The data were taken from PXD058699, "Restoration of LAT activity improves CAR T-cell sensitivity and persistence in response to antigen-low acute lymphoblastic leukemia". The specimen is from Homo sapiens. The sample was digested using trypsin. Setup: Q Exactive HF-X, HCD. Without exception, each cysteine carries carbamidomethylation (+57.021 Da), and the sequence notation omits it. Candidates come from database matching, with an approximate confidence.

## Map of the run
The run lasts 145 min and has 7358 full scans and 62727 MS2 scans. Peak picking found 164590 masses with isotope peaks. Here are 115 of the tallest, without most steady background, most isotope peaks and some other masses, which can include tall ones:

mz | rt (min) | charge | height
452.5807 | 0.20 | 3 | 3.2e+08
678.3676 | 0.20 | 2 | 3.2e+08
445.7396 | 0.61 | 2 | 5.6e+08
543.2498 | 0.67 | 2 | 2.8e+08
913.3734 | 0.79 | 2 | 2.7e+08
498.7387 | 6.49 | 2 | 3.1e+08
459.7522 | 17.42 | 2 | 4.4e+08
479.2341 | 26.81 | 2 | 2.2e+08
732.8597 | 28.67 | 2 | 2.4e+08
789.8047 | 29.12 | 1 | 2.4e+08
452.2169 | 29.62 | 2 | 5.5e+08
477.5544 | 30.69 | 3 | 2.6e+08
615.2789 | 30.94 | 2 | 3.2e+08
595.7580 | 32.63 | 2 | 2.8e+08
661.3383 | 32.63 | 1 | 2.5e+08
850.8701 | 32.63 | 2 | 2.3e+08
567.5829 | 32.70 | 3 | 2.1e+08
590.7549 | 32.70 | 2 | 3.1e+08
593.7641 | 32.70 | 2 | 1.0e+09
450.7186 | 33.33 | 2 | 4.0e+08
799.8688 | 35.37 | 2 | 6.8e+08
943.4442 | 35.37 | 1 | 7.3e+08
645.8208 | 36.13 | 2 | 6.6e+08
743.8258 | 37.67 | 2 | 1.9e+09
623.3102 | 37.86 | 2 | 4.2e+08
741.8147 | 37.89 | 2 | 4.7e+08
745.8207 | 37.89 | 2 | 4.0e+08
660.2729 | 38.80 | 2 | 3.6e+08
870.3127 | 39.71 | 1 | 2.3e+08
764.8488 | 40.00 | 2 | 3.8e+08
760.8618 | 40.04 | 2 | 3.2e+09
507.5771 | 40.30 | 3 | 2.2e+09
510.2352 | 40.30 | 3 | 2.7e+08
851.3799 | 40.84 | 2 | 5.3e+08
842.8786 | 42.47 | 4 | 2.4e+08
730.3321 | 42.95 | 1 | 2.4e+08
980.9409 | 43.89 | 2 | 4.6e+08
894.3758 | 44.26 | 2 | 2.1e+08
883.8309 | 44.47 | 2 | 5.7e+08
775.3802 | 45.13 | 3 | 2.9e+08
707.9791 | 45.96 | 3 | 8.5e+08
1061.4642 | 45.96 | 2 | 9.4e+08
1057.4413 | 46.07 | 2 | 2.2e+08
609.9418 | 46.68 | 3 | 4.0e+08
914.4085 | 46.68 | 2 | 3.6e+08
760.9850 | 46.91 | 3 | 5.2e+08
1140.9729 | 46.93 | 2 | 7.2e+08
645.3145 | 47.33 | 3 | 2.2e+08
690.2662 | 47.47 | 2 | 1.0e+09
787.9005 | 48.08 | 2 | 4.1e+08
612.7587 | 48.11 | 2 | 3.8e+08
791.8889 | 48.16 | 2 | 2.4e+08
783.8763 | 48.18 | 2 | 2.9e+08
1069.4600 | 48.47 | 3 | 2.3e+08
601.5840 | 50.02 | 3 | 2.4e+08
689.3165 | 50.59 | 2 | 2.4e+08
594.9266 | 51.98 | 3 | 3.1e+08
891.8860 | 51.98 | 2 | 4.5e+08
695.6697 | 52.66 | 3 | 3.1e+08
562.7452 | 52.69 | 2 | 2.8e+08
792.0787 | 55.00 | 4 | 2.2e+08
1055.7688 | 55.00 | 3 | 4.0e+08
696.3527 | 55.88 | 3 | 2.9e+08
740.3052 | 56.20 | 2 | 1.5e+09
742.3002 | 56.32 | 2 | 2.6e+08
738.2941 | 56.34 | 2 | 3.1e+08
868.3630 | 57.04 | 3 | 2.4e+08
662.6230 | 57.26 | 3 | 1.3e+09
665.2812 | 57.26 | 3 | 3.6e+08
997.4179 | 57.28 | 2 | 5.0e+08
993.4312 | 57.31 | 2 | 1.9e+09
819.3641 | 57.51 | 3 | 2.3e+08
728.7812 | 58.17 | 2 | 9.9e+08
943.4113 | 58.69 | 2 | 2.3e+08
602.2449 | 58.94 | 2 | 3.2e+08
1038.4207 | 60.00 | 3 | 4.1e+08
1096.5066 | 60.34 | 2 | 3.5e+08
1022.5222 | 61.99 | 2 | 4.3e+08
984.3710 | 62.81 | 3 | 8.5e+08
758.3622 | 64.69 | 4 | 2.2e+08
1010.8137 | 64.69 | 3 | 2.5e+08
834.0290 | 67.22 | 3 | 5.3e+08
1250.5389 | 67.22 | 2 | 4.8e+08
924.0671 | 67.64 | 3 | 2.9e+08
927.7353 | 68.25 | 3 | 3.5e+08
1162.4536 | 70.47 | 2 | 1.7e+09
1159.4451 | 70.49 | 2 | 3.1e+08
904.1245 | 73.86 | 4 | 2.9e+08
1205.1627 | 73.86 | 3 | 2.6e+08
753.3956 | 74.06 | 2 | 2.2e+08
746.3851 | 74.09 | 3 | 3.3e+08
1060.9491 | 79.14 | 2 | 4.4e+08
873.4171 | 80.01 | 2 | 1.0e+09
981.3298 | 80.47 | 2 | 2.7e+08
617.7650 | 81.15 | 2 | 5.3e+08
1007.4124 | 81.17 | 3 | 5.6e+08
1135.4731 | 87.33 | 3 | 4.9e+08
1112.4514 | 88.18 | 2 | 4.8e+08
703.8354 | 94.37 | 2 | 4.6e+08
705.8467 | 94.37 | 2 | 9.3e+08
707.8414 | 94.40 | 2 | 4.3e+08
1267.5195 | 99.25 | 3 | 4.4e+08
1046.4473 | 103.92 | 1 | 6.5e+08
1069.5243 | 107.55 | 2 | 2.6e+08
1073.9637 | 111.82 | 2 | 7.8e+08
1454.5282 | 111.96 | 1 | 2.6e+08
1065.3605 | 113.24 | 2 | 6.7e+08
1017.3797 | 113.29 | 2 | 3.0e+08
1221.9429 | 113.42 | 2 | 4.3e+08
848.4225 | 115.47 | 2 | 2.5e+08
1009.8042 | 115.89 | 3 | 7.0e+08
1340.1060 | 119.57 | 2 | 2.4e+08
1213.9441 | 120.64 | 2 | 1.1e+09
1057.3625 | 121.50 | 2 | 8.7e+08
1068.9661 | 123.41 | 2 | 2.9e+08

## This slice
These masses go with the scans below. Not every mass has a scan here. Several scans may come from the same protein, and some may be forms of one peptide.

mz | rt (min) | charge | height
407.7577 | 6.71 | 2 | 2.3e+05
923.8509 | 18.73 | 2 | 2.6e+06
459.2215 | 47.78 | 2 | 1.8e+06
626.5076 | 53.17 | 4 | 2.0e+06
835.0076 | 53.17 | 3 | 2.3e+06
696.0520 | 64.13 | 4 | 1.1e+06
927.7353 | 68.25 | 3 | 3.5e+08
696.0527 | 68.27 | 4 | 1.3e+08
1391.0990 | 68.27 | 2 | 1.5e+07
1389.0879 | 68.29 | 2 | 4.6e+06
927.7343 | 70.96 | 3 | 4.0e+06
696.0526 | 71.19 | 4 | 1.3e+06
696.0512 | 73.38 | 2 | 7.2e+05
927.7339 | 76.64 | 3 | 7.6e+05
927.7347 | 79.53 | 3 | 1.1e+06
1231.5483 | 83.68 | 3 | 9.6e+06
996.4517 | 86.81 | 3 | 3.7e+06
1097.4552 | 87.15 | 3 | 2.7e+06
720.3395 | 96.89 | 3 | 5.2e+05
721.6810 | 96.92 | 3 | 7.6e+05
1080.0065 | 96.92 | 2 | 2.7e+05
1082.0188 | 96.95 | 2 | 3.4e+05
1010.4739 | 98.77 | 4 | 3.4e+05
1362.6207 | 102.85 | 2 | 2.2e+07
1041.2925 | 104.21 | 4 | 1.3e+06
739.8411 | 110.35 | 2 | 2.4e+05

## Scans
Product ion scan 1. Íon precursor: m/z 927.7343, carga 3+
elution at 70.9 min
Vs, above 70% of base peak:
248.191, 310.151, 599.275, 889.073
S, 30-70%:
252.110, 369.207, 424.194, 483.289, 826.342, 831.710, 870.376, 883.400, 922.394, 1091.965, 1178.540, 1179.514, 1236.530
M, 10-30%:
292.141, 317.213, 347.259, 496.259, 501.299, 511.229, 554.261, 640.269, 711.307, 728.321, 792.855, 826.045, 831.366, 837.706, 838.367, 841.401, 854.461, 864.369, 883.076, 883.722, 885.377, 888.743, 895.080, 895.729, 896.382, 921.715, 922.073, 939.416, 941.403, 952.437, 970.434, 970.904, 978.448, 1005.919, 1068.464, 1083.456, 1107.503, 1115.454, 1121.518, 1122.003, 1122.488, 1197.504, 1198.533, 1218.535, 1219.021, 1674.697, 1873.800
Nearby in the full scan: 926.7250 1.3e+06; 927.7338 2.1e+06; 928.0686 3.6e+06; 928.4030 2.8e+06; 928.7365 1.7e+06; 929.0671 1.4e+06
Likeliest peptide: TAHNSEADLEESFNEHELEPSS[Phospho]PK[Label:2H(4)]
Assignment confidence: very strong
Matched peaks: 248.191 [y2]; 252.110 [int. HN]; 292.141 [b3-H2O]; 310.151 [b3]; 317.213 [y3-H3PO4]; 424.194 [b4]; 501.299 [y5-H3PO4]; 511.229 [b5]; 554.261 [y9 2+]; 599.275 [y5]; 640.269 [b6]; 711.307 [b7]; 728.321 [y6]; 792.855 [y13 2+]; 826.342 [b8]; 841.401 [y7]; 870.376 [y22 3+]; 895.080 [precursor-H3PO4 3+]; 921.715 [precursor-H2O 3+]; 922.073 [precursor-NH3 3+]; 922.394 [b9-NH3]; 939.416 [b9]; 952.437 [y8-H2O]; 970.434 [y8]; 970.904 [b17 2+]; 978.448 [y16 2+]; 1068.464 [b10]; 1083.456 [b19-NH3 2+]; 1091.965 [b19 2+]; 1107.503 [y9]; 1179.514 [y20 2+]; 1197.504 [b11]; 1218.535 [y10-H2O]; 1236.530 [y10]; 1674.697 [b15]

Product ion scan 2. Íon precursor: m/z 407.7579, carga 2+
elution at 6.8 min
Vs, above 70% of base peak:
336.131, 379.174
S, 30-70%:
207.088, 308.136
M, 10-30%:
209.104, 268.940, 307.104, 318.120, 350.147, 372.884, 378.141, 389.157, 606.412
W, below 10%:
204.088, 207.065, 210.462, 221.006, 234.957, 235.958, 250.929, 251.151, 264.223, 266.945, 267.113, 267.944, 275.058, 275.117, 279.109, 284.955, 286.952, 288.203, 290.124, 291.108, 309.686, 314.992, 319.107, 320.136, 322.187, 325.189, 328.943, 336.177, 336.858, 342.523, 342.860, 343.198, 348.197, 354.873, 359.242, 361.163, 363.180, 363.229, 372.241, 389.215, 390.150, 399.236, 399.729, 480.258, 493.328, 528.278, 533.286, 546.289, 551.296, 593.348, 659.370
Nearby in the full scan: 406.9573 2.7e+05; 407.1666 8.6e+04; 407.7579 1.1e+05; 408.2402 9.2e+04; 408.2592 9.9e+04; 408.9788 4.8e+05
Likeliest peptide: AHLGTALK[Label:2H(4)]
Assignment confidence: moderate
Matched peaks: 209.104 [b2]; 264.223 [y2]; 322.187 [b3]; 372.241 [y7 2+]; 480.258 [b5]; 493.328 [y5]; 533.286 [b6-H2O]; 551.296 [b6]; 606.412 [y6]

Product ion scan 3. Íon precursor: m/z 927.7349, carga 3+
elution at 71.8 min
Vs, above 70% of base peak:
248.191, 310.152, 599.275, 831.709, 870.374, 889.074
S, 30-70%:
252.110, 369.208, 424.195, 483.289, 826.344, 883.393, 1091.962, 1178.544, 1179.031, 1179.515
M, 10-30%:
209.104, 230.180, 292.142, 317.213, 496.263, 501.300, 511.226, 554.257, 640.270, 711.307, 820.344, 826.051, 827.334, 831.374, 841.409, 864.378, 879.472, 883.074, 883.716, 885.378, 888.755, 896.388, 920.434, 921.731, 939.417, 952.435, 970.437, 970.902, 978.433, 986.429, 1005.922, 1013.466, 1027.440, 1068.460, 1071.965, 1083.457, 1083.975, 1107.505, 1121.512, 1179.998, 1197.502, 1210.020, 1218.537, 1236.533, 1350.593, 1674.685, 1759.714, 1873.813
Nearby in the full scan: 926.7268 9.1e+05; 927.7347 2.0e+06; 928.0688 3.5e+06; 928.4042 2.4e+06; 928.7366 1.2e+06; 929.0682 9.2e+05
Same precursor as scan 1. The peaks in common include scan 1's y7, y8, y9, y9 2+, y10, y16 2+, y20 2+ and y22 3+.
Likeliest peptide: TAHNSEADLEESFNEHELEPSS[Phospho]PK[Label:2H(4)]
Assignment confidence: very strong
Matched peaks: 209.104 [int. AH]; 230.180 [y2-H2O]; 248.191 [y2]; 252.110 [int. HN]; 292.142 [b3-H2O]; 310.152 [b3]; 317.213 [y3-H3PO4]; 424.195 [b4]; 501.300 [y5-H3PO4]; 511.226 [b5]; 554.257 [y9 2+]; 599.275 [y5]; 640.270 [b6]; 711.307 [b7]; 826.344 [b8]; 841.409 [y7]; 870.374 [y22 3+]; 921.731 [precursor-H2O 3+]; 939.417 [b9]; 952.435 [y8-H2O]; 970.437 [y8]; 970.902 [b17 2+]; 978.433 [y16 2+]; 1027.440 [b18 2+]; 1068.460 [b10]; 1083.457 [b19-NH3 2+]; 1091.962 [b19 2+]; 1107.505 [y9]; 1179.515 [y20 2+]; 1197.502 [b11]; 1218.537 [y10-H2O]; 1236.533 [y10]; 1350.593 [y11]; 1674.685 [b15]

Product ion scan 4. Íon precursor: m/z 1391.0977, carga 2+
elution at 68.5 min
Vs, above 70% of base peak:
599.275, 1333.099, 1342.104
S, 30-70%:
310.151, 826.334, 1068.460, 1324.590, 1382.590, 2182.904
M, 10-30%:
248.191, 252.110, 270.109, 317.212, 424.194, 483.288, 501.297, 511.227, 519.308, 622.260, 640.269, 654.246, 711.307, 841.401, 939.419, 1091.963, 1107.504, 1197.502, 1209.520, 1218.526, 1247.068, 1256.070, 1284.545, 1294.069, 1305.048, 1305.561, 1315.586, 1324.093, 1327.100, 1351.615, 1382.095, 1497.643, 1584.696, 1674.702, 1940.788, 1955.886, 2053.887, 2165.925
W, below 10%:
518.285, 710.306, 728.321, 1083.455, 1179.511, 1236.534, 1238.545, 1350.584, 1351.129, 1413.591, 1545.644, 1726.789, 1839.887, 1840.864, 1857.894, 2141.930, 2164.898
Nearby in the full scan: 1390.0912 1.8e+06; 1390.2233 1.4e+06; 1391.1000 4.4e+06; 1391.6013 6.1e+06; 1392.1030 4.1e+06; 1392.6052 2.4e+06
The same neutral mass as scan 1, in a different charge state, but 2 min earlier. Recurring here: that scan's b19 2+, y2, y5, y6, y7, y9, y10 and y20 2+.
Likeliest peptide: TAHNSEADLEESFNEHELEPSS[Phospho]PK[Label:2H(4)]
Assignment confidence: strong
Matched peaks: 248.191 [y2]; 252.110 [int. HN]; 310.151 [b3]; 317.212 [y3-H3PO4]; 424.194 [b4]; 501.297 [y5-H3PO4]; 511.227 [b5]; 599.275 [y5]; 622.260 [b6-H2O]; 640.269 [b6]; 710.306 [y6-H2O]; 711.307 [b7]; 728.321 [y6]; 826.334 [b8]; 841.401 [y7]; 939.419 [b9]; 1068.460 [b10]; 1083.455 [b19-NH3 2+]; 1091.963 [b19 2+]; 1107.504 [y9]; 1179.511 [y20 2+]; 1197.502 [b11]; 1218.526 [y10-H2O]; 1236.534 [y10]; 1256.070 [y22-H3PO4 2+]; 1284.545 [b12]; 1305.048 [y22 2+]; 1305.561 [y22 2+ isotope]; 1342.104 [precursor-H3PO4 2+]; 1350.584 [y11]; 1382.095 [precursor-H2O 2+]; 1382.590 [precursor-NH3 2+]; 1413.591 [b13-H2O]; 1497.643 [y12]; 1545.644 [b14]; 1584.696 [y13]; 1674.702 [b15]; 1857.894 [y16-H3PO4]; 1940.788 [b17]; 2053.887 [b18]; 2141.930 [y18]; 2164.898 [b19-H2O]; 2182.904 [b19]

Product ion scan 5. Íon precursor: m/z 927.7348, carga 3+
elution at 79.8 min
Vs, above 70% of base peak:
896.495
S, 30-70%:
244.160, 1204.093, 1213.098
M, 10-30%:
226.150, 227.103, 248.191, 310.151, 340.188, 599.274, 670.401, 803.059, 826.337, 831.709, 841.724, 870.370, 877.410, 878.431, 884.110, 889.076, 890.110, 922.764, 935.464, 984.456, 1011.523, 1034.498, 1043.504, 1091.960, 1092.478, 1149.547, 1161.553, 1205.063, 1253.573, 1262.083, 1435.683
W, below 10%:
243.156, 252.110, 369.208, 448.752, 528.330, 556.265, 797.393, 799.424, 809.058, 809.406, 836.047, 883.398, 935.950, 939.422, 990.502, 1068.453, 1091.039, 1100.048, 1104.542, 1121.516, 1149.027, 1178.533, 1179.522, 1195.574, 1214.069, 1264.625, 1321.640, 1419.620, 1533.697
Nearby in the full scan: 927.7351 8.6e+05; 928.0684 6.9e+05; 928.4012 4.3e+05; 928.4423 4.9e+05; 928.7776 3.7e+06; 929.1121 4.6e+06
Likeliest peptide: TAHNSEADLEESFNEHELEPSS[Phospho]PK[Label:2H(4)]
Assignment confidence: weak
Other candidates: TAHNSEADLEESFNEHELEPS[Phospho]SPK[Label:2H(4)] (very weak)
Positional isomers that this scan does not fully resolve.
Matched peaks under the best match: 248.191 [y2]; 310.151 [b3]; 599.274 [y5]; 826.337 [b8]; 870.370 [y22 3+]; 939.422 [b9]; 1068.453 [b10]; 1091.960 [b19 2+]; 1179.522 [y20 2+]

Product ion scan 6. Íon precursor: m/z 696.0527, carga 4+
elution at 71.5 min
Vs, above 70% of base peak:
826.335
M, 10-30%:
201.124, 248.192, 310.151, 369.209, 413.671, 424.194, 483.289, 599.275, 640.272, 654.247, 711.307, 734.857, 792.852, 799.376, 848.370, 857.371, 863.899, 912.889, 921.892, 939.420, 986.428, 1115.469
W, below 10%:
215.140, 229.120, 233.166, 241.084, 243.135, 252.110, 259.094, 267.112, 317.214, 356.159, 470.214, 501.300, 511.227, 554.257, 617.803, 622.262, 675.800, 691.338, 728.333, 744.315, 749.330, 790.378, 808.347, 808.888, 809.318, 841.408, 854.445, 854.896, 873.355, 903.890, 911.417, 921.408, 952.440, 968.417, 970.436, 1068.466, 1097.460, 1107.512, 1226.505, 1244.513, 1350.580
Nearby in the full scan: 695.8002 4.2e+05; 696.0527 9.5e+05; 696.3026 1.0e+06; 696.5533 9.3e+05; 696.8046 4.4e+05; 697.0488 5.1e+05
Same neutral mass as scan 1, at another charge. Shared peaks include scan 1's b10, y2, y5, y7, y8, y9, y9 2+ and y13 2+.
Likeliest peptide: TAHNSEADLEESFNEHELEPSS[Phospho]PK[Label:2H(4)]
Assignment confidence: strong
Other candidates: TAHNSEADLEESFNEHELEPS[Phospho]SPK[Label:2H(4)] (very weak)
Positional isomers that this scan does not fully resolve.
Matched peaks under the best match: 201.124 [int. DL-CO]; 215.140 [int. LE-CO]; 229.120 [int. DL]; 241.084 [int. EE-H2O]; 243.135 [int. LE]; 248.192 [y2]; 252.110 [int. HN]; 259.094 [int. EE]; 267.112 [int. EH]; 310.151 [b3]; 317.214 [y3-H3PO4]; 356.159 [b7 2+]; 413.671 [b8 2+]; 424.194 [b4]; 470.214 [b9 2+]; 501.300 [y5-H3PO4]; 511.227 [b5]; 554.257 [y9 2+]; 599.275 [y5]; 622.262 [b6-H2O]; 640.272 [b6]; 675.800 [y11 2+]; 711.307 [b7]; 749.330 [y12 2+]; 792.852 [y13 2+]; 809.318 [b8-NH3]; 826.335 [b8]; 841.408 [y7]; 848.370 [y14-H2O 2+]; 857.371 [y14 2+]; 912.889 [y15-H2O 2+]; 921.408 [b9-H2O]; 921.892 [y15 2+]; 939.420 [b9]; 952.440 [y8-H2O]; 970.436 [y8]; 1068.466 [b10]; 1107.512 [y9]; 1350.580 [y11]

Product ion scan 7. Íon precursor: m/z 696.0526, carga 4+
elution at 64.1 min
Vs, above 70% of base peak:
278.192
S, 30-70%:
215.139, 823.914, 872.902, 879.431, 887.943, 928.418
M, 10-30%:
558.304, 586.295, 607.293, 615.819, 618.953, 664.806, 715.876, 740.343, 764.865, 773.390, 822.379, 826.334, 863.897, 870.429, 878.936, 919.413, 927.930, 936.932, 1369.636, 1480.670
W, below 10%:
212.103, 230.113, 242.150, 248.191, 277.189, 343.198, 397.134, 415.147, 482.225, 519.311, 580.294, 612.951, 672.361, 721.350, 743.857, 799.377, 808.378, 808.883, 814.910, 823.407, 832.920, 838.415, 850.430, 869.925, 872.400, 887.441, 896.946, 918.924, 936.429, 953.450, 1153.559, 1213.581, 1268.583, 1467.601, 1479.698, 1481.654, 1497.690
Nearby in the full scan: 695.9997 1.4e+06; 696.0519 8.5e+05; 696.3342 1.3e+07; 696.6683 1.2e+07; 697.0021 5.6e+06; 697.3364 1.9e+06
Likeliest peptide: TAHNSEADLEES[Phospho]FNEHELEPSSPK[Label:2H(4)]
Assignment confidence: weak
Other candidates: TAHNSEADLEESFNEHELEPSS[Phospho]PK[Label:2H(4)] (very weak); TAHNSEADLEESFNEHELEPS[Phospho]SPK[Label:2H(4)] (very weak)
Positional isomers that this scan does not fully resolve.
Matched peaks under the best match: 248.191 [y2]; 519.311 [y5]; 743.857 [y13-H3PO4 2+]; 808.378 [y14-H3PO4 2+]; 808.883 [y14-H3PO4 2+ isotope]; 826.334 [b8]; 872.902 [y15-H3PO4 2+]

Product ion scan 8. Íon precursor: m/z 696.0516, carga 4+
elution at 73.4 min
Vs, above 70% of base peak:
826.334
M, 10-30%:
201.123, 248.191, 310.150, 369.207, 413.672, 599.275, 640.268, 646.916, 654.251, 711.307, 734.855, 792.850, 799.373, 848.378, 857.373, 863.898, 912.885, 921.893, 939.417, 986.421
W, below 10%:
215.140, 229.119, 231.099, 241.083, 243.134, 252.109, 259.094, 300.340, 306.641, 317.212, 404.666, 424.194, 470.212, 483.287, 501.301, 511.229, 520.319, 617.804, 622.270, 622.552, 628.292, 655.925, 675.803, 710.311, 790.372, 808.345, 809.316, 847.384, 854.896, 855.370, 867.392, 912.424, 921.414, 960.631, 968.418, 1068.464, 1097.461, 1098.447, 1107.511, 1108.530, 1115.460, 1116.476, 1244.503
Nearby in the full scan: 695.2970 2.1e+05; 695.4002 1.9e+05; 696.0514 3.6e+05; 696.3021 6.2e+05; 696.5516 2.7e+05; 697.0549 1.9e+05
The same neutral mass as scan 4, in a different charge state, but 5 min later. Recurring here: that scan's b6, b7, b8, b9, b10, y2, y5 and y9.
Likeliest peptide: TAHNSEADLEESFNEHELEPSS[Phospho]PK[Label:2H(4)]
Assignment confidence: strong
Other candidates: TAHNSEADLEESFNEHELEPS[Phospho]SPK[Label:2H(4)] (very weak)
Positional isomers that this scan does not fully resolve.
Matched peaks under the best match: 201.123 [int. DL-CO]; 215.140 [int. LE-CO]; 229.119 [int. DL]; 231.099 [int. EE-CO]; 241.083 [int. EE-H2O]; 243.134 [int. LE]; 248.191 [y2]; 252.109 [int. HN]; 259.094 [int. EE]; 310.150 [b3]; 317.212 [y3-H3PO4]; 404.666 [b8-H2O 2+]; 413.672 [b8 2+]; 424.194 [b4]; 470.212 [b9 2+]; 501.301 [y5-H3PO4]; 511.229 [b5]; 599.275 [y5]; 640.268 [b6]; 675.803 [y11 2+]; 710.311 [y6-H2O]; 711.307 [b7]; 792.850 [y13 2+]; 809.316 [b8-NH3]; 826.334 [b8]; 857.373 [y14 2+]; 912.885 [y15-H2O 2+]; 921.414 [b9-H2O]; 921.893 [y15 2+]; 939.417 [b9]; 1068.464 [b10]; 1107.511 [y9]

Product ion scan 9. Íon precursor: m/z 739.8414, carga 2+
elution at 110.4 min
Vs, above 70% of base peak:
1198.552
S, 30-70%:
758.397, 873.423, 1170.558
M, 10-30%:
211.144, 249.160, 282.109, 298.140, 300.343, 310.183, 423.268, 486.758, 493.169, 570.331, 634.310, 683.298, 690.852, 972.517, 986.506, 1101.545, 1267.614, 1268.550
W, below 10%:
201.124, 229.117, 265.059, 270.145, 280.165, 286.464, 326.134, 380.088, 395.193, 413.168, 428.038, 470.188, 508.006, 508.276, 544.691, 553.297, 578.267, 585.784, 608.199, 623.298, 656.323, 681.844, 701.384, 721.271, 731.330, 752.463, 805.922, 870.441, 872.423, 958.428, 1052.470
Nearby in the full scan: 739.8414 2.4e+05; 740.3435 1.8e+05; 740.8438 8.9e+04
Likeliest peptide: LPS[Phospho]DLDGMFIER[Label:13C(6)]
Assignment confidence: very strong
Matched peaks: 201.124 [int. DL-CO]; 211.144 [b2]; 229.117 [int. DL]; 265.059 [int. PS[Phospho]]; 280.165 [b3-H3PO4]; 310.183 [y2]; 380.088 [int. PS[Phospho]D]; 395.193 [b4-H3PO4]; 423.268 [y3]; 493.169 [b4]; 508.276 [b5-H3PO4]; 570.331 [y4]; 585.784 [y10-H3PO4 2+]; 608.199 [int. PS[Phospho]DLD]; 623.298 [b6-H3PO4]; 634.310 [y11-H3PO4 2+]; 683.298 [y11 2+]; 690.852 [precursor-H3PO4 2+]; 701.384 [y5]; 721.271 [b6]; 731.330 [precursor-NH3 2+]; 758.397 [y6]; 873.423 [y7]; 958.428 [b9-H3PO4]; 986.506 [y8]; 1101.545 [y9]; 1170.558 [y10-H3PO4]; 1267.614 [y11-H3PO4]; 1268.550 [y10]

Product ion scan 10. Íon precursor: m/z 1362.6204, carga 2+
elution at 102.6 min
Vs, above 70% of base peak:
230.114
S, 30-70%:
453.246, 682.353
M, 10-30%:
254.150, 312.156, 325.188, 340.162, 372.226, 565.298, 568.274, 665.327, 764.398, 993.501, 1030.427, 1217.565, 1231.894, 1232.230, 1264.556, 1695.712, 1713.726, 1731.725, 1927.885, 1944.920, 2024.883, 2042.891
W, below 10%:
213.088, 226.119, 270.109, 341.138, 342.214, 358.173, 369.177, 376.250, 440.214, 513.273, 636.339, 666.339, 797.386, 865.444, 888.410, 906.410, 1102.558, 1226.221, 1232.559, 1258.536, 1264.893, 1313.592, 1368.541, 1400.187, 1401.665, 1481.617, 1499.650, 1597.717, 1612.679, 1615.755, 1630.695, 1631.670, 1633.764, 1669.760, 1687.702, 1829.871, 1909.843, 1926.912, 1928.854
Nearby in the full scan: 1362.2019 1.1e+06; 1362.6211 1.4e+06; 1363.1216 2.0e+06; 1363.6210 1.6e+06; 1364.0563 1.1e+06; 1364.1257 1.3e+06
Likeliest peptide: ELLTSDS[Phospho]PPHNDIMTPVDPGVAQPN
Assignment confidence: weak
Other candidates: ELLTS[Phospho]DSPPHNDIMTPVDPGVAQPN (very weak); ELLT[Phospho]SDSPPHNDIMTPVDPGVAQPN (very weak)
Positional isomers that this scan does not fully resolve.
Matched peaks under the best match: 213.088 [y2-NH3]; 226.119 [int. QP]; 230.114 [y2]; 254.150 [int. PGV]; 270.109 [int. DPG]; 312.156 [int. PVD]; 325.188 [int. PGVA]; 340.162 [y3-H2O]; 358.173 [y3]; 369.177 [int. VDPG]; 453.246 [int. PGVAQ]; 565.298 [int. PVDPGV]; 568.274 [y6-NH3]; 665.327 [y7-NH3]; 682.353 [y7]; 797.386 [y8]; 993.501 [y10]; 1232.559 [y23-H2O 2+]; 1368.541 [b12-H2O]; 1401.665 [b13-H3PO4]; 1481.617 [b13-H2O]; 1499.650 [b13]; 1612.679 [b14-H2O]; 1630.695 [b14]; 1633.764 [b15-H3PO4]; 1713.726 [b15-H2O]; 1731.725 [b15]; 1829.871 [b17-H3PO4]; 1909.843 [b17-H2O]; 1927.885 [b17]; 1944.920 [b18-H3PO4]; 2024.883 [b18-H2O]; 2042.891 [b18]

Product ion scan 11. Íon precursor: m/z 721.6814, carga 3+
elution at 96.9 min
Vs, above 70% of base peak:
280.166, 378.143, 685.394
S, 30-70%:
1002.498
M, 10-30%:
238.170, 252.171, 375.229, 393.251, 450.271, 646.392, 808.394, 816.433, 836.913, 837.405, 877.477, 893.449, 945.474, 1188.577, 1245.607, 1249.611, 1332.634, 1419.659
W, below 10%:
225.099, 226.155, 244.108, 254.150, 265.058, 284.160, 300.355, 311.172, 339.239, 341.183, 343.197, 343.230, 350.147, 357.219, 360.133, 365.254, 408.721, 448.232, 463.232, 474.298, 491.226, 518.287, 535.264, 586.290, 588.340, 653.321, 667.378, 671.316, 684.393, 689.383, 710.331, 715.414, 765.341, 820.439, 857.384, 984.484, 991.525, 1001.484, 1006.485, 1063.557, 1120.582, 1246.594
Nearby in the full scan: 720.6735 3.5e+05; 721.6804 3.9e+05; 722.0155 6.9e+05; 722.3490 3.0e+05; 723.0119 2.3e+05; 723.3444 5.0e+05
Likeliest peptide: S[Phospho]PLLGPVSSGWGEMPNVHSK[Label:2H(4)]
Assignment confidence: very strong
Matched peaks: 225.099 [int. HS]; 238.170 [y2]; 244.108 [int. GW]; 254.150 [int. GPV]; 265.058 [b2]; 280.166 [b3-H3PO4]; 284.160 [int. PVS]; 311.172 [int. PNV]; 341.183 [int. GPVS]; 343.197 [y6 2+]; 350.147 [a3]; 357.219 [y3-H2O]; 360.133 [b3-H2O]; 375.229 [y3]; 378.143 [b3]; 393.251 [b4-H3PO4]; 408.721 [y7 2+]; 448.232 [int. PNVH]; 450.271 [b5-H3PO4]; 463.232 [a4]; 474.298 [y4]; 491.226 [b4]; 535.264 [int. PNVHS]; 588.340 [y5]; 646.392 [b7-H3PO4]; 667.378 [y6-H2O]; 685.394 [y6]; 710.331 [y13 2+]; 808.394 [y15 2+]; 816.433 [y7]; 836.913 [y16 2+]; 877.477 [b10-H3PO4]; 893.449 [y17 2+]; 945.474 [y8]; 984.484 [y9-H2O]; 1002.498 [y9]; 1063.557 [b11-H3PO4]; 1120.582 [b12-H3PO4]; 1188.577 [y10]; 1245.607 [y11]; 1249.611 [b13-H3PO4]; 1332.634 [y12]; 1419.659 [y13]

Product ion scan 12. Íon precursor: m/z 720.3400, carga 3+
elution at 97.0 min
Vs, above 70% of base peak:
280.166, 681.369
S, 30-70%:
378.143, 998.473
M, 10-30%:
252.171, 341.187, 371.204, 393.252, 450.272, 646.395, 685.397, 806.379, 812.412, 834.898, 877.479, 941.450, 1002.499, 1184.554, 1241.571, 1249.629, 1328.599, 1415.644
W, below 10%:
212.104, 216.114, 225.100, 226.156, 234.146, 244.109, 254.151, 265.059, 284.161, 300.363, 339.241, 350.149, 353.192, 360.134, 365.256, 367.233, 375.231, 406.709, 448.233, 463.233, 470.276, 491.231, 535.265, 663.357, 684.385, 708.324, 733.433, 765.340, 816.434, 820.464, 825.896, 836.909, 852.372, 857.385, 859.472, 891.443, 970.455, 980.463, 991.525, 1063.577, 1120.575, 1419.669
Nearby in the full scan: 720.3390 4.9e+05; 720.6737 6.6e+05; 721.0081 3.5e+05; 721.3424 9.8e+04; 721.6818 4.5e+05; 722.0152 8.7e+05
Compared with scan 11, the neutral mass is about 4.02 Da lighter. The peaks in common include scan 11's b2, b3 and b4. Shifted by that mass, divided by the ion's charge: scan 11's y2 to 234.146, y3 to 371.204, y4 to 470.276, y6 to 681.369, y6 2+ to 341.187.
Likeliest peptide: S[Phospho]PLLGPVSSGWGEMPNVHSK
Assignment confidence: very strong
Matched peaks: 212.104 [int. PN]; 216.114 [int. GW-CO]; 225.100 [int. HS]; 234.146 [y2]; 244.109 [int. GW]; 254.151 [int. GPV]; 265.059 [b2]; 280.166 [b3-H3PO4]; 284.161 [int. PVS]; 341.187 [y6 2+]; 350.149 [a3]; 353.192 [y3-H2O]; 360.134 [b3-H2O]; 367.233 [int. LGPV]; 371.204 [y3]; 378.143 [b3]; 393.252 [b4-H3PO4]; 406.709 [y7 2+]; 448.233 [int. PNVH]; 450.272 [b5-H3PO4]; 463.233 [a4]; 470.276 [y4]; 491.231 [b4]; 535.265 [int. PNVHS]; 646.395 [b7-H3PO4]; 663.357 [y6-H2O]; 681.369 [y6]; 708.324 [y13 2+]; 733.433 [b8-H3PO4]; 806.379 [y15 2+]; 812.412 [y7]; 820.464 [b9-H3PO4]; 825.896 [y16-H2O 2+]; 834.898 [y16 2+]; 877.479 [b10-H3PO4]; 891.443 [y17 2+]; 941.450 [y8]; 980.463 [y9-H2O]; 998.473 [y9]; 1063.577 [b11-H3PO4]; 1120.575 [b12-H3PO4]; 1184.554 [y10]; 1241.571 [y11]; 1249.629 [b13-H3PO4]; 1328.599 [y12]; 1415.644 [y13]

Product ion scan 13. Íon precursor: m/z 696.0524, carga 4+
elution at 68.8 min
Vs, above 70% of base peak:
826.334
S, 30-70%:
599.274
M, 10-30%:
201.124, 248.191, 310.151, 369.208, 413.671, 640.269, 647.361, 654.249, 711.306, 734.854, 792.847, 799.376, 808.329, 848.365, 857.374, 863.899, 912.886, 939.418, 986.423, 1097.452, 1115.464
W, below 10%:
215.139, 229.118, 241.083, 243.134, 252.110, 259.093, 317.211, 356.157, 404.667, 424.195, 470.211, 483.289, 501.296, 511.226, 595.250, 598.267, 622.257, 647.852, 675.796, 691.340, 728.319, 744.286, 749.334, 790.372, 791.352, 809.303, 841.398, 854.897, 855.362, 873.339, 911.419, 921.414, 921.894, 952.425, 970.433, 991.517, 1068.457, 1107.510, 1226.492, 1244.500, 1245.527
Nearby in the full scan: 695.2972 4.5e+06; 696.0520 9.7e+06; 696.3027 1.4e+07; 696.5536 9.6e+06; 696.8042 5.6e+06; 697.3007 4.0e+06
Same neutral mass as scan 4, at another charge and at about the same time. Shared peaks include scan 4's b8, b9, b10, y2, y5, y6, y7 and y9.
Likeliest peptide: TAHNSEADLEESFNEHELEPSS[Phospho]PK[Label:2H(4)]
Assignment confidence: strong
Other candidates: TAHNSEADLEESFNEHELEPS[Phospho]SPK[Label:2H(4)] (very weak)
Positional isomers that this scan does not fully resolve.
Matched peaks under the best match: 201.124 [int. DL-CO]; 215.139 [int. LE-CO]; 229.118 [int. DL]; 241.083 [int. EE-H2O]; 243.134 [int. LE]; 248.191 [y2]; 252.110 [int. HN]; 259.093 [int. EE]; 310.151 [b3]; 317.211 [y3-H3PO4]; 356.157 [b7 2+]; 404.667 [b8-H2O 2+]; 413.671 [b8 2+]; 424.195 [b4]; 470.211 [b9 2+]; 501.296 [y5-H3PO4]; 511.226 [b5]; 599.274 [y5]; 622.257 [b6-H2O]; 640.269 [b6]; 675.796 [y11 2+]; 711.306 [b7]; 728.319 [y6]; 749.334 [y12 2+]; 792.847 [y13 2+]; 808.329 [b8-H2O]; 809.303 [b8-NH3]; 826.334 [b8]; 841.398 [y7]; 848.365 [y14-H2O 2+]; 857.374 [y14 2+]; 911.419 [a9]; 912.886 [y15-H2O 2+]; 921.414 [b9-H2O]; 921.894 [y15 2+]; 939.418 [b9]; 952.425 [y8-H2O]; 970.433 [y8]; 1068.457 [b10]; 1107.510 [y9]

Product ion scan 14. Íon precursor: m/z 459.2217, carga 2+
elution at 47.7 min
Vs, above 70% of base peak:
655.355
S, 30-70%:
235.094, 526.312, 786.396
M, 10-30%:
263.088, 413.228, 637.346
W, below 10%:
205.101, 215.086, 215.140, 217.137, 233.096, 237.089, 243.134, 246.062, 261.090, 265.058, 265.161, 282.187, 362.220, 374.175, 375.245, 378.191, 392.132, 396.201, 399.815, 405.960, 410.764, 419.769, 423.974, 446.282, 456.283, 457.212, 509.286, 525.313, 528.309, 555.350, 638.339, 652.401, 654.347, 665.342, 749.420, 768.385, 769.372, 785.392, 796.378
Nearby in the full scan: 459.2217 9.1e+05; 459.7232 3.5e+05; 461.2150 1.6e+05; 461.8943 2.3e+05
Likeliest peptide: MMEIMTR[Label:13C(6)]
Assignment confidence: very strong
Matched peaks: 205.101 [int. MT-CO]; 215.086 [int. MT-H2O]; 215.140 [int. EI-CO]; 233.096 [int. MT]; 235.094 [a2]; 243.134 [int. EI]; 261.090 [int. ME]; 263.088 [b2]; 265.161 [y2-NH3]; 282.187 [y2]; 374.175 [int. MEI]; 392.132 [b3]; 396.201 [y3-NH3]; 413.228 [y3]; 509.286 [y4-NH3]; 526.312 [y4]; 637.346 [y5-H2O]; 655.355 [y5]; 768.385 [y6-H2O]; 769.372 [y6-NH3]; 786.396 [y6]

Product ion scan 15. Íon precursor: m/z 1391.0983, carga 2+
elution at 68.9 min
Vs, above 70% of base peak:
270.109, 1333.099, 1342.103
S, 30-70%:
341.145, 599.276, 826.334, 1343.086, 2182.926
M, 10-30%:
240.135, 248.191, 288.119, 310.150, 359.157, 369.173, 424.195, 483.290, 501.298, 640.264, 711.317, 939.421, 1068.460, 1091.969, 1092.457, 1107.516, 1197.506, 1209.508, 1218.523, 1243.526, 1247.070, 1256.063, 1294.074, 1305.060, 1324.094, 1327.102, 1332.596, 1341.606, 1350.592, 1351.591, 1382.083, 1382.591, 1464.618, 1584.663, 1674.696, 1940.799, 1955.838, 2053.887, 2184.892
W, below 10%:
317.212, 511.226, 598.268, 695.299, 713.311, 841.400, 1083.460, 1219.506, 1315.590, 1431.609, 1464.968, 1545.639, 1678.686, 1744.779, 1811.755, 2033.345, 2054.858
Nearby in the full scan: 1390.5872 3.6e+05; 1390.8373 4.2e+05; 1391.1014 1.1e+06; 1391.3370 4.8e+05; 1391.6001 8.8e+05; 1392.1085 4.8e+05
Same neutral mass as scan 6, in a different charge state, but 3 min earlier. Recurring here: that scan's b8, b9, b10, y2, y5, y7, y9 and y11.
Likeliest peptide: TAHNSEADLEESFNEHELEPSS[Phospho]PK[Label:2H(4)]
Assignment confidence: strong
Other candidates: TAHNSEADLEESFNEHELEPS[Phospho]SPK[Label:2H(4)] (very weak)
Positional isomers that this scan does not fully resolve.
Matched peaks under the best match: 248.191 [y2]; 270.109 [int. SEA-H2O]; 288.119 [int. SEA]; 310.150 [b3]; 317.212 [y3-H3PO4]; 424.195 [b4]; 501.298 [y5-H3PO4]; 511.226 [b5]; 599.276 [y5]; 640.264 [b6]; 711.317 [b7]; 826.334 [b8]; 841.400 [y7]; 939.421 [b9]; 1068.460 [b10]; 1083.460 [b19-NH3 2+]; 1091.969 [b19 2+]; 1107.516 [y9]; 1197.506 [b11]; 1218.523 [y10-H2O]; 1219.506 [y10-NH3]; 1256.063 [y22-H3PO4 2+]; 1305.060 [y22 2+]; 1332.596 [y11-H2O]; 1342.103 [precursor-H3PO4 2+]; 1350.592 [y11]; 1351.591 [y11 isotope]; 1382.083 [precursor-H2O 2+]; 1382.591 [precursor-NH3 2+]; 1431.609 [b13]; 1545.639 [b14]; 1674.696 [b15]; 1744.779 [y15-H3PO4]; 1811.755 [b16]; 1940.799 [b17]; 1955.838 [y16]; 2053.887 [b18]; 2182.926 [b19]

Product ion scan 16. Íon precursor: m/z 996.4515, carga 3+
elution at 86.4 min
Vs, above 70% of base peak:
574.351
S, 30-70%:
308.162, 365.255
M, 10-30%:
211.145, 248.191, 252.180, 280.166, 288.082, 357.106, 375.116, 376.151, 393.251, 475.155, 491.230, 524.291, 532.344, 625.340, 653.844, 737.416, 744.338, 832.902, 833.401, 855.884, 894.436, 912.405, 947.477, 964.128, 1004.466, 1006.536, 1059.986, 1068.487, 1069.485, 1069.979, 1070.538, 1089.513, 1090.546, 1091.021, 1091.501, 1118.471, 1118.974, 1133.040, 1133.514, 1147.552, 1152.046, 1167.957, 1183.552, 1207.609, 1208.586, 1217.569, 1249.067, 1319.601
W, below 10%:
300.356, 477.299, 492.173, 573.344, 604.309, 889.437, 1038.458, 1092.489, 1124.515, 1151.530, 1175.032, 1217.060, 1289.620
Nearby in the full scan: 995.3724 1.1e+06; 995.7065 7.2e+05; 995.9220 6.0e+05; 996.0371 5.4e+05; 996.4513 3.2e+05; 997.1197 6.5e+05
Likeliest peptide: LS[Phospho]PIMTEQDDLGEGDVHSM[Oxidation]VYPPSAAK[Label:2H(4)]
Assignment confidence: very strong
Matched peaks: 280.166 [b3-H3PO4]; 393.251 [b4-H3PO4]; 477.299 [y5]; 491.230 [b4]; 524.291 [b5-H3PO4]; 574.351 [y6]; 604.309 [y11 2+]; 625.340 [b6-H3PO4]; 653.844 [y12 2+]; 737.416 [y7]; 832.902 [y16 2+]; 833.401 [y16 2+ isotope]; 889.437 [y17 2+]; 1004.466 [y19 2+]; 1059.986 [y20-NH3 2+]; 1068.487 [y20 2+]; 1124.515 [y21-NH3 2+]; 1175.032 [y22-NH3 2+]; 1183.552 [y22 2+]; 1207.609 [y11]; 1217.060 [y23-CH4SO 2+]; 1217.569 [y23-CH4SO 2+ isotope]; 1249.067 [y23 2+]

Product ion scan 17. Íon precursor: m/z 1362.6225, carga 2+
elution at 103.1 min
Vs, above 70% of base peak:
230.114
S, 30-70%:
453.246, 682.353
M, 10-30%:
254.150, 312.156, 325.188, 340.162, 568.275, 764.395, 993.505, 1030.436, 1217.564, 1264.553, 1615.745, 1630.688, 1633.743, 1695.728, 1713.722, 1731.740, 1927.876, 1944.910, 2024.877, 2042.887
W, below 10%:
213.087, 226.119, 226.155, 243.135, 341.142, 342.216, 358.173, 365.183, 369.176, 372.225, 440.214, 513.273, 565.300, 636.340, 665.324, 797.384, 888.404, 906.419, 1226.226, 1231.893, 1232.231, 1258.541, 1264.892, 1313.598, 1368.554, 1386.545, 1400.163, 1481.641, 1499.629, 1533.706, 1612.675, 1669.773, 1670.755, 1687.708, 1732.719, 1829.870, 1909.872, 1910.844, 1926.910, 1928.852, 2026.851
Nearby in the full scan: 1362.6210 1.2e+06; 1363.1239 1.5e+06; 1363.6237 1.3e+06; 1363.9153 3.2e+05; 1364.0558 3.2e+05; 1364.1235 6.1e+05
Likeliest peptide: ELLTSDS[Phospho]PPHNDIMTPVDPGVAQPN
Assignment confidence: moderate
Other candidates: ELLTS[Phospho]DSPPHNDIMTPVDPGVAQPN (very weak); ELLT[Phospho]SDSPPHNDIMTPVDPGVAQPN (very weak)
Positional isomers that this scan does not fully resolve.
Matched peaks under the best match: 213.087 [y2-NH3]; 226.119 [int. QP]; 230.114 [y2]; 243.135 [b2]; 254.150 [int. PGV]; 312.156 [int. PVD]; 325.188 [int. PGVA]; 340.162 [y3-H2O]; 341.142 [y3-NH3]; 358.173 [y3]; 369.176 [int. VDPG]; 453.246 [int. PGVAQ]; 565.300 [int. PVDPGV]; 568.275 [y6-NH3]; 665.324 [y7-NH3]; 682.353 [y7]; 797.384 [y8]; 993.505 [y10]; 1368.554 [b12-H2O]; 1481.641 [b13-H2O]; 1612.675 [b14-H2O]; 1630.688 [b14]; 1633.743 [b15-H3PO4]; 1713.722 [b15-H2O]; 1731.740 [b15]; 1829.870 [b17-H3PO4]; 1910.844 [b17-NH3]; 1927.876 [b17]; 1944.910 [b18-H3PO4]; 2024.877 [b18-H2O]; 2042.887 [b18]

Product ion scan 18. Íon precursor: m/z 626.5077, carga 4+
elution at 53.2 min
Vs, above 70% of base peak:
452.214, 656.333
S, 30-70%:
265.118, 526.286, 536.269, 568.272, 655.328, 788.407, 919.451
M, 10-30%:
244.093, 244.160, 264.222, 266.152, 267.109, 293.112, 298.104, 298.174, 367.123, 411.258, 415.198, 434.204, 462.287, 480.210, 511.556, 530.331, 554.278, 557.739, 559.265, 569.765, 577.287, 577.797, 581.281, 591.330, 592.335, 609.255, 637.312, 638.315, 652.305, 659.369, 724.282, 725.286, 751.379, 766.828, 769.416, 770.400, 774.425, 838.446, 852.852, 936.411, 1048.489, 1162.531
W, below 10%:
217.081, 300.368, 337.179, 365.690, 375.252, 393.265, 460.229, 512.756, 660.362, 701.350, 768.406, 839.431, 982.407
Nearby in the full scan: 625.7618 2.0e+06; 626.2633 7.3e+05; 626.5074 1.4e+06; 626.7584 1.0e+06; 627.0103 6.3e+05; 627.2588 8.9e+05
Likeliest peptide: YEK[Label:2H(4)]EFGDGS[Phospho]DENEMEEHELK[Label:2H(4)]
Assignment confidence: very strong
Matched peaks: 264.222 [y2]; 265.118 [a2]; 293.112 [b2]; 375.252 [y3-H2O]; 393.265 [y3]; 460.229 [y7 2+]; 530.331 [y4]; 536.269 [b4-H2O]; 554.278 [b4]; 557.739 [b10-H3PO4 2+]; 659.369 [y5]; 701.350 [b5]; 766.828 [y13-H3PO4 2+]; 770.400 [y6-H2O]; 788.407 [y6]; 852.852 [y15-H3PO4 2+]; 919.451 [y7]; 1048.489 [y8]; 1162.531 [y9]

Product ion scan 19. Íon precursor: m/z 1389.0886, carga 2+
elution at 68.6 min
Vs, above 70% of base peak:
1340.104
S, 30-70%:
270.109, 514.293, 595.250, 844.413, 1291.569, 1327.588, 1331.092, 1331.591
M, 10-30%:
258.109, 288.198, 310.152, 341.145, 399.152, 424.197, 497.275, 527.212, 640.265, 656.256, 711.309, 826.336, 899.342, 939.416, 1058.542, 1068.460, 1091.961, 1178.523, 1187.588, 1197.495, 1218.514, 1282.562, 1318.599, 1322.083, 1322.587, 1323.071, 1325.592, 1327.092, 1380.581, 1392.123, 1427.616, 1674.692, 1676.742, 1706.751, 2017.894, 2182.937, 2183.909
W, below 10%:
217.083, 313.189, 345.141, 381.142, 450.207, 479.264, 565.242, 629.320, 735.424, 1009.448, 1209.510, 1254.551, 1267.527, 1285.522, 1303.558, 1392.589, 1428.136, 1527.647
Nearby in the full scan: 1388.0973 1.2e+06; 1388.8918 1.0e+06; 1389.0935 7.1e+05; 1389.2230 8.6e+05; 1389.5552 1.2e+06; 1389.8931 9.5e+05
Compared with scan 8, the neutral mass is about 4.01 Da lighter. Shared peaks include scan 8's b3, b4, b6, b7, b8, b9 and b10. Moved by the same mass: that scan's y5 to 595.250.
Likeliest peptide: TAHNSEADLEESFNEHELEPSS[Phospho]PK
Assignment confidence: strong
Other candidates: TAHNSEADLEESFNEHELEPS[Phospho]SPK (very weak)
Positional isomers that this scan does not fully resolve.
Matched peaks under the best match: 310.152 [b3]; 313.189 [y3-H3PO4]; 424.197 [b4]; 497.275 [y5-H3PO4]; 595.250 [y5]; 640.265 [b6]; 711.309 [b7]; 826.336 [b8]; 939.416 [b9]; 1068.460 [b10]; 1091.961 [b19 2+]; 1197.495 [b11]; 1218.514 [b22-H3PO4 2+]; 1267.527 [b22 2+]; 1340.104 [precursor-H3PO4 2+]; 1380.581 [precursor-NH3 2+]; 1527.647 [b14-H2O]; 1674.692 [b15]; 2182.937 [b19]

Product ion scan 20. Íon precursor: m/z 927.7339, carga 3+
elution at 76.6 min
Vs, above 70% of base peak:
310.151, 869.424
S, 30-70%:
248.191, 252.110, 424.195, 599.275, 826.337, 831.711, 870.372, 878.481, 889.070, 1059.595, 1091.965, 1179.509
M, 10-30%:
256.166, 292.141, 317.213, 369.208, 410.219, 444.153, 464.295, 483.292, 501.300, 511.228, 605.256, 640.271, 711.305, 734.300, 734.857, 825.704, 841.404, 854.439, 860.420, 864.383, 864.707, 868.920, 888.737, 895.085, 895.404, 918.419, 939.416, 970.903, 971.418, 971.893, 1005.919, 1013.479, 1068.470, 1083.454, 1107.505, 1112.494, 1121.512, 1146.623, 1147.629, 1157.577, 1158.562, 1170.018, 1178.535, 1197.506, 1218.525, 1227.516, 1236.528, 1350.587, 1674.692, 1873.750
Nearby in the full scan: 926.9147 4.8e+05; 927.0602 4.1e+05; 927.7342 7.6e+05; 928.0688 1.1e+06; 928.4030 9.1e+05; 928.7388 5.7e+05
Same neutral mass as scan 13, in a different charge state, but 8 min later. Recurring here: scan 13's b7, b8, b9, b10, y2, y5, y7 and y9.
Likeliest peptide: TAHNSEADLEESFNEHELEPSS[Phospho]PK[Label:2H(4)]
Assignment confidence: very strong
Matched peaks: 248.191 [y2]; 252.110 [int. HN]; 292.141 [b3-H2O]; 310.151 [b3]; 317.213 [y3-H3PO4]; 424.195 [b4]; 501.300 [y5-H3PO4]; 511.228 [b5]; 599.275 [y5]; 640.271 [b6]; 711.305 [b7]; 826.337 [b8]; 841.404 [y7]; 870.372 [y22 3+]; 895.085 [precursor-H3PO4 3+]; 939.416 [b9]; 970.903 [b17 2+]; 1068.470 [b10]; 1083.454 [b19-NH3 2+]; 1091.965 [b19 2+]; 1107.505 [y9]; 1179.509 [y20 2+]; 1197.506 [b11]; 1227.516 [y21-H2O 2+]; 1350.587 [y11]; 1674.692 [b15]

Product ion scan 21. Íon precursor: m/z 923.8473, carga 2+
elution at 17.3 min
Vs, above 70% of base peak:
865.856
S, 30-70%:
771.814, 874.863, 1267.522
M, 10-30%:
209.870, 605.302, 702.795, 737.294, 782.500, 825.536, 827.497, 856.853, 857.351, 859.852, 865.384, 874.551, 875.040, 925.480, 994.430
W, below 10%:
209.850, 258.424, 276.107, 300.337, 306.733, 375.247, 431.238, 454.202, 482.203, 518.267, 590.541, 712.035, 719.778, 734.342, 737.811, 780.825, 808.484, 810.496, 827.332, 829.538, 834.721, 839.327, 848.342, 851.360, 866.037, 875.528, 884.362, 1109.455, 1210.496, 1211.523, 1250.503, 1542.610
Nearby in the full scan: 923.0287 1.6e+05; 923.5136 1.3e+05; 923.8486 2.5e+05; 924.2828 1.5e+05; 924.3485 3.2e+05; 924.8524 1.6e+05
Likeliest peptide: STSS[Phospho]HGTDEMESSSYR[Label:13C(6)]
Assignment confidence: weak
Other candidates: STS[Phospho]SHGTDEMESSSYR[Label:13C(6)] (very weak); S[Phospho]TSSHGTDEMESSSYR[Label:13C(6)] (very weak)
Positional isomers that this scan does not fully resolve.
Matched peaks under the best match: 431.238 [y3]; 482.203 [b5-H3PO4]; 518.267 [y4]; 605.302 [y5]; 702.795 [y12 2+]; 734.342 [y6]; 780.825 [y14-H3PO4 2+]; 865.384 [y7]; 874.863 [precursor-H3PO4 2+]; 994.430 [y8]; 1109.455 [y9]; 1210.496 [y10]; 1250.503 [y11-NH3]; 1267.522 [y11]

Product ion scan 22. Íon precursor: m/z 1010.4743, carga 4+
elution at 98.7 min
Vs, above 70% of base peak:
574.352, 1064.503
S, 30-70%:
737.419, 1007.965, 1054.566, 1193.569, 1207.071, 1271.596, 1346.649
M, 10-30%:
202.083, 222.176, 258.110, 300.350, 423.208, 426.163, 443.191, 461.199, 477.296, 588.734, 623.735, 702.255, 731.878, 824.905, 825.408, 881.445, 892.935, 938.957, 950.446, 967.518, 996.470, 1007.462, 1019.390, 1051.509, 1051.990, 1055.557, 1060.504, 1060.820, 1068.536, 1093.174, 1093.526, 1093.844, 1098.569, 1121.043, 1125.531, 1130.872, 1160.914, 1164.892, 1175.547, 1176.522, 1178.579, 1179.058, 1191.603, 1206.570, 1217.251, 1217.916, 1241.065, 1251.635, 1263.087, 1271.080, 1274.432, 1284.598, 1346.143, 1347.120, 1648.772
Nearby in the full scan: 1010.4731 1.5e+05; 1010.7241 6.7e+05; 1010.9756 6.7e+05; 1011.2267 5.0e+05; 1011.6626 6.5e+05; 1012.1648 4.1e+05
Against scan 16, this peptide measures about 1051.54 Da heavier. The peaks in common include scan 16's y5, y6 and y7.
Likeliest peptide: TSSNASTISGR[Label:13C(6)]LS[Phospho]PIMTEQDDLGEGDVHSMVYPPSAAK[Label:2H(4)]
Assignment confidence: moderate
Other candidates: TSSNASTIS[Phospho]GR[Label:13C(6)]LSPIMTEQDDLGEGDVHSMVYPPSAAK[Label:2H(4)] (very weak)
Positional isomers that this scan does not fully resolve.
Matched peaks under the best match: 202.083 [int. SN]; 222.176 [y2]; 258.110 [b3-H2O]; 443.191 [b5-H2O]; 461.199 [b5]; 477.296 [y5]; 574.352 [y6]; 731.878 [y14 2+]; 737.419 [y7]; 824.905 [y16 2+]; 825.408 [y16 2+ isotope]; 881.445 [y17 2+]; 938.957 [y18 2+]; 967.518 [y9]; 996.470 [y19 2+]; 1051.509 [b11-NH3]; 1051.990 [y20-NH3 2+]; 1054.566 [y10]; 1060.504 [y20 2+]; 1068.536 [b11]; 1093.174 [y30 3+]; 1130.872 [y31 3+]; 1175.547 [y22 2+]; 1191.603 [y11]; 1193.569 [y33 3+]; 1217.251 [y34 3+]; 1241.065 [y23 2+]; 1346.143 [y25 2+]; 1346.649 [y25 2+ isotope]; 1648.772 [y16]

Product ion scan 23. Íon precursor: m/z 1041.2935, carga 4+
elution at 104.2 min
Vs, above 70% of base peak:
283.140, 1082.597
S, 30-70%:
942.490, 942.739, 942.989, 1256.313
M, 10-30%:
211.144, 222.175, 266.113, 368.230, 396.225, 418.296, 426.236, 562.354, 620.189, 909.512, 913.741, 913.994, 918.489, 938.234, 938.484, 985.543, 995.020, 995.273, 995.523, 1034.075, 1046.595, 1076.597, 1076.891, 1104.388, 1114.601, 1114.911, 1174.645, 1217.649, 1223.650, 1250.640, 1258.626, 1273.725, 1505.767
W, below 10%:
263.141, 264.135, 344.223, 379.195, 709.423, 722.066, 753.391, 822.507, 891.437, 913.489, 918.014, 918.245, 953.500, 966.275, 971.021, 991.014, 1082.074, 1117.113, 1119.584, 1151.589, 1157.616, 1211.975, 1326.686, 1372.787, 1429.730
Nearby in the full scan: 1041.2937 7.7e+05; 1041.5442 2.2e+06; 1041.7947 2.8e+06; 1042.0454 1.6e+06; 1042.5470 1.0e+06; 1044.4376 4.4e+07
Likeliest peptide: NAPLPSLQNGPNTPNK[Label:2H(4)]PSS[Phospho]PPPPQQFVVQHSLFGSPVAK[Label:2H(4)]
Assignment confidence: weak
Other candidates: NAPLPSLQNGPNT[Phospho]PNK[Label:2H(4)]PSSPPPPQQFVVQHSLFGSPVAK[Label:2H(4)] (very weak); NAPLPS[Phospho]LQNGPNTPNK[Label:2H(4)]PSSPPPPQQFVVQHSLFGSPVAK[Label:2H(4)] (very weak)
Positional isomers that this scan does not fully resolve.
Matched peaks under the best match: 211.144 [int. PL]; 222.175 [y2]; 266.113 [b3-NH3]; 283.140 [b3]; 344.223 [int. PNK[Label:2H(4)]]; 368.230 [a4]; 379.195 [b4-NH3]; 396.225 [b4]; 418.296 [y4]; 426.236 [int. PSLQ]; 562.354 [y6]; 709.423 [y7]; 722.066 [y20 3+]; 822.507 [y8]; 953.500 [y26 3+]; 985.543 [y18 2+]; 995.020 [y37 4+]; 995.273 [y37 4+ isotope]; 995.523 [y37 4+ 2nd isotope]; 1034.075 [y19 2+]; 1046.595 [y10]; 1082.597 [y20 2+]; 1117.113 [y21-H3PO4 2+]; 1157.616 [y11-NH3]; 1174.645 [y11]; 1256.313 [y35 3+]; 1273.725 [y12]; 1372.787 [y13]; 1429.730 [y26 2+]

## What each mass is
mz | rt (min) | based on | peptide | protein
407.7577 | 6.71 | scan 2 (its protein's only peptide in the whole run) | AHLGTALK[Label:2H(4)] (uncertain) | RPS23, if the peptide is right (rests on one peptide)
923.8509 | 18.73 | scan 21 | STSS[Phospho]HGTDEMESSSYR[Label:13C(6)] (site uncertain) | PHF6
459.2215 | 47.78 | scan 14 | MMEIMTR[Label:13C(6)] | RPS3A
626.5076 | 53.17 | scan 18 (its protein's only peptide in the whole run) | YEK[Label:2H(4)]EFGDGS[Phospho]DENEMEEHELK[Label:2H(4)] | DNAJC21 (rests on one peptide)
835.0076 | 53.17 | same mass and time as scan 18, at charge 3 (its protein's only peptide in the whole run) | YEK[Label:2H(4)]EFGDGS[Phospho]DENEMEEHELK[Label:2H(4)] | DNAJC21 (rests on one peptide)
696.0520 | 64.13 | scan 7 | TAHNSEADLEES[Phospho]FNEHELEPSSPK[Label:2H(4)] (only a guess) | PHF6, if the peptide is right
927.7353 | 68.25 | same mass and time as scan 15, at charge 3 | TAHNSEADLEESFNEHELEPSS[Phospho]PK[Label:2H(4)] (site uncertain) | PHF6
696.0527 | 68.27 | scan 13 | TAHNSEADLEESFNEHELEPSS[Phospho]PK[Label:2H(4)] (site uncertain) | PHF6
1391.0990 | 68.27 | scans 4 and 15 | TAHNSEADLEESFNEHELEPSS[Phospho]PK[Label:2H(4)] | PHF6
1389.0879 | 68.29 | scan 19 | TAHNSEADLEESFNEHELEPSS[Phospho]PK (site uncertain) | PHF6
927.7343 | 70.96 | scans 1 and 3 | TAHNSEADLEESFNEHELEPSS[Phospho]PK[Label:2H(4)] | PHF6
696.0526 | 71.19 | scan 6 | TAHNSEADLEESFNEHELEPSS[Phospho]PK[Label:2H(4)] (site uncertain) | PHF6
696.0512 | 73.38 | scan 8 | TAHNSEADLEESFNEHELEPSS[Phospho]PK[Label:2H(4)] (site uncertain) | PHF6
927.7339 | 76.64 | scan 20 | TAHNSEADLEESFNEHELEPSS[Phospho]PK[Label:2H(4)] | PHF6
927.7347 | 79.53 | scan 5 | TAHNSEADLEESFNEHELEPSS[Phospho]PK[Label:2H(4)] (only a guess) | PHF6, if the peptide is right
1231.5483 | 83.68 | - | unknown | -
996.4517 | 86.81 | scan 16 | LS[Phospho]PIMTEQDDLGEGDVHSM[Oxidation]VYPPSAAK[Label:2H(4)] | FOXO1
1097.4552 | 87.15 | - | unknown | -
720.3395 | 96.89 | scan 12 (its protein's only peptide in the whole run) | S[Phospho]PLLGPVSSGWGEMPNVHSK | TNRC6C (rests on one peptide)
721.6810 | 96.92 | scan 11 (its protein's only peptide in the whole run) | S[Phospho]PLLGPVSSGWGEMPNVHSK[Label:2H(4)] | TNRC6C (rests on one peptide)
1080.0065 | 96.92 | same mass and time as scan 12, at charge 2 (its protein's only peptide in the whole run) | S[Phospho]PLLGPVSSGWGEMPNVHSK | TNRC6C (rests on one peptide)
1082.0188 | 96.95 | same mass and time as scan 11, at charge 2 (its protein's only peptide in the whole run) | S[Phospho]PLLGPVSSGWGEMPNVHSK[Label:2H(4)] | TNRC6C (rests on one peptide)
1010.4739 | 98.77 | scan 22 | TSSNASTISGR[Label:13C(6)]LS[Phospho]PIMTEQDDLGEGDVHSMVYPPSAAK[Label:2H(4)] (site uncertain) | FOXO1
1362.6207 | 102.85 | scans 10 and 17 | ELLTSDS[Phospho]PPHNDIMTPVDPGVAQPN (site uncertain) | FOXO1
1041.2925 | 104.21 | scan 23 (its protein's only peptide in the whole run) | NAPLPSLQNGPNTPNK[Label:2H(4)]PSS[Phospho]PPPPQQFVVQHSLFGSPVAK[Label:2H(4)] (site uncertain) | MRTFB (rests on one peptide)
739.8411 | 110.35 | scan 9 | LPS[Phospho]DLDGMFIER[Label:13C(6)] | FOXO1

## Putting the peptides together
- Scans 1, 3, 4, 6, 8, 13, 15, 19, 20 and 21: 2 peptides of PHD finger protein 6 (PHF6, Q8IWS0). These scans cover residues 134-157 and 181-196 of its 365 residues. Scans 5 and 7 may belong here too.
- Scans 9, 10, 16, 17 and 22: 4 peptides of Forkhead box protein O1 (FOXO1, Q12778). These scans cover residues 317-354, 464-488 and 598-609 of its 655 residues.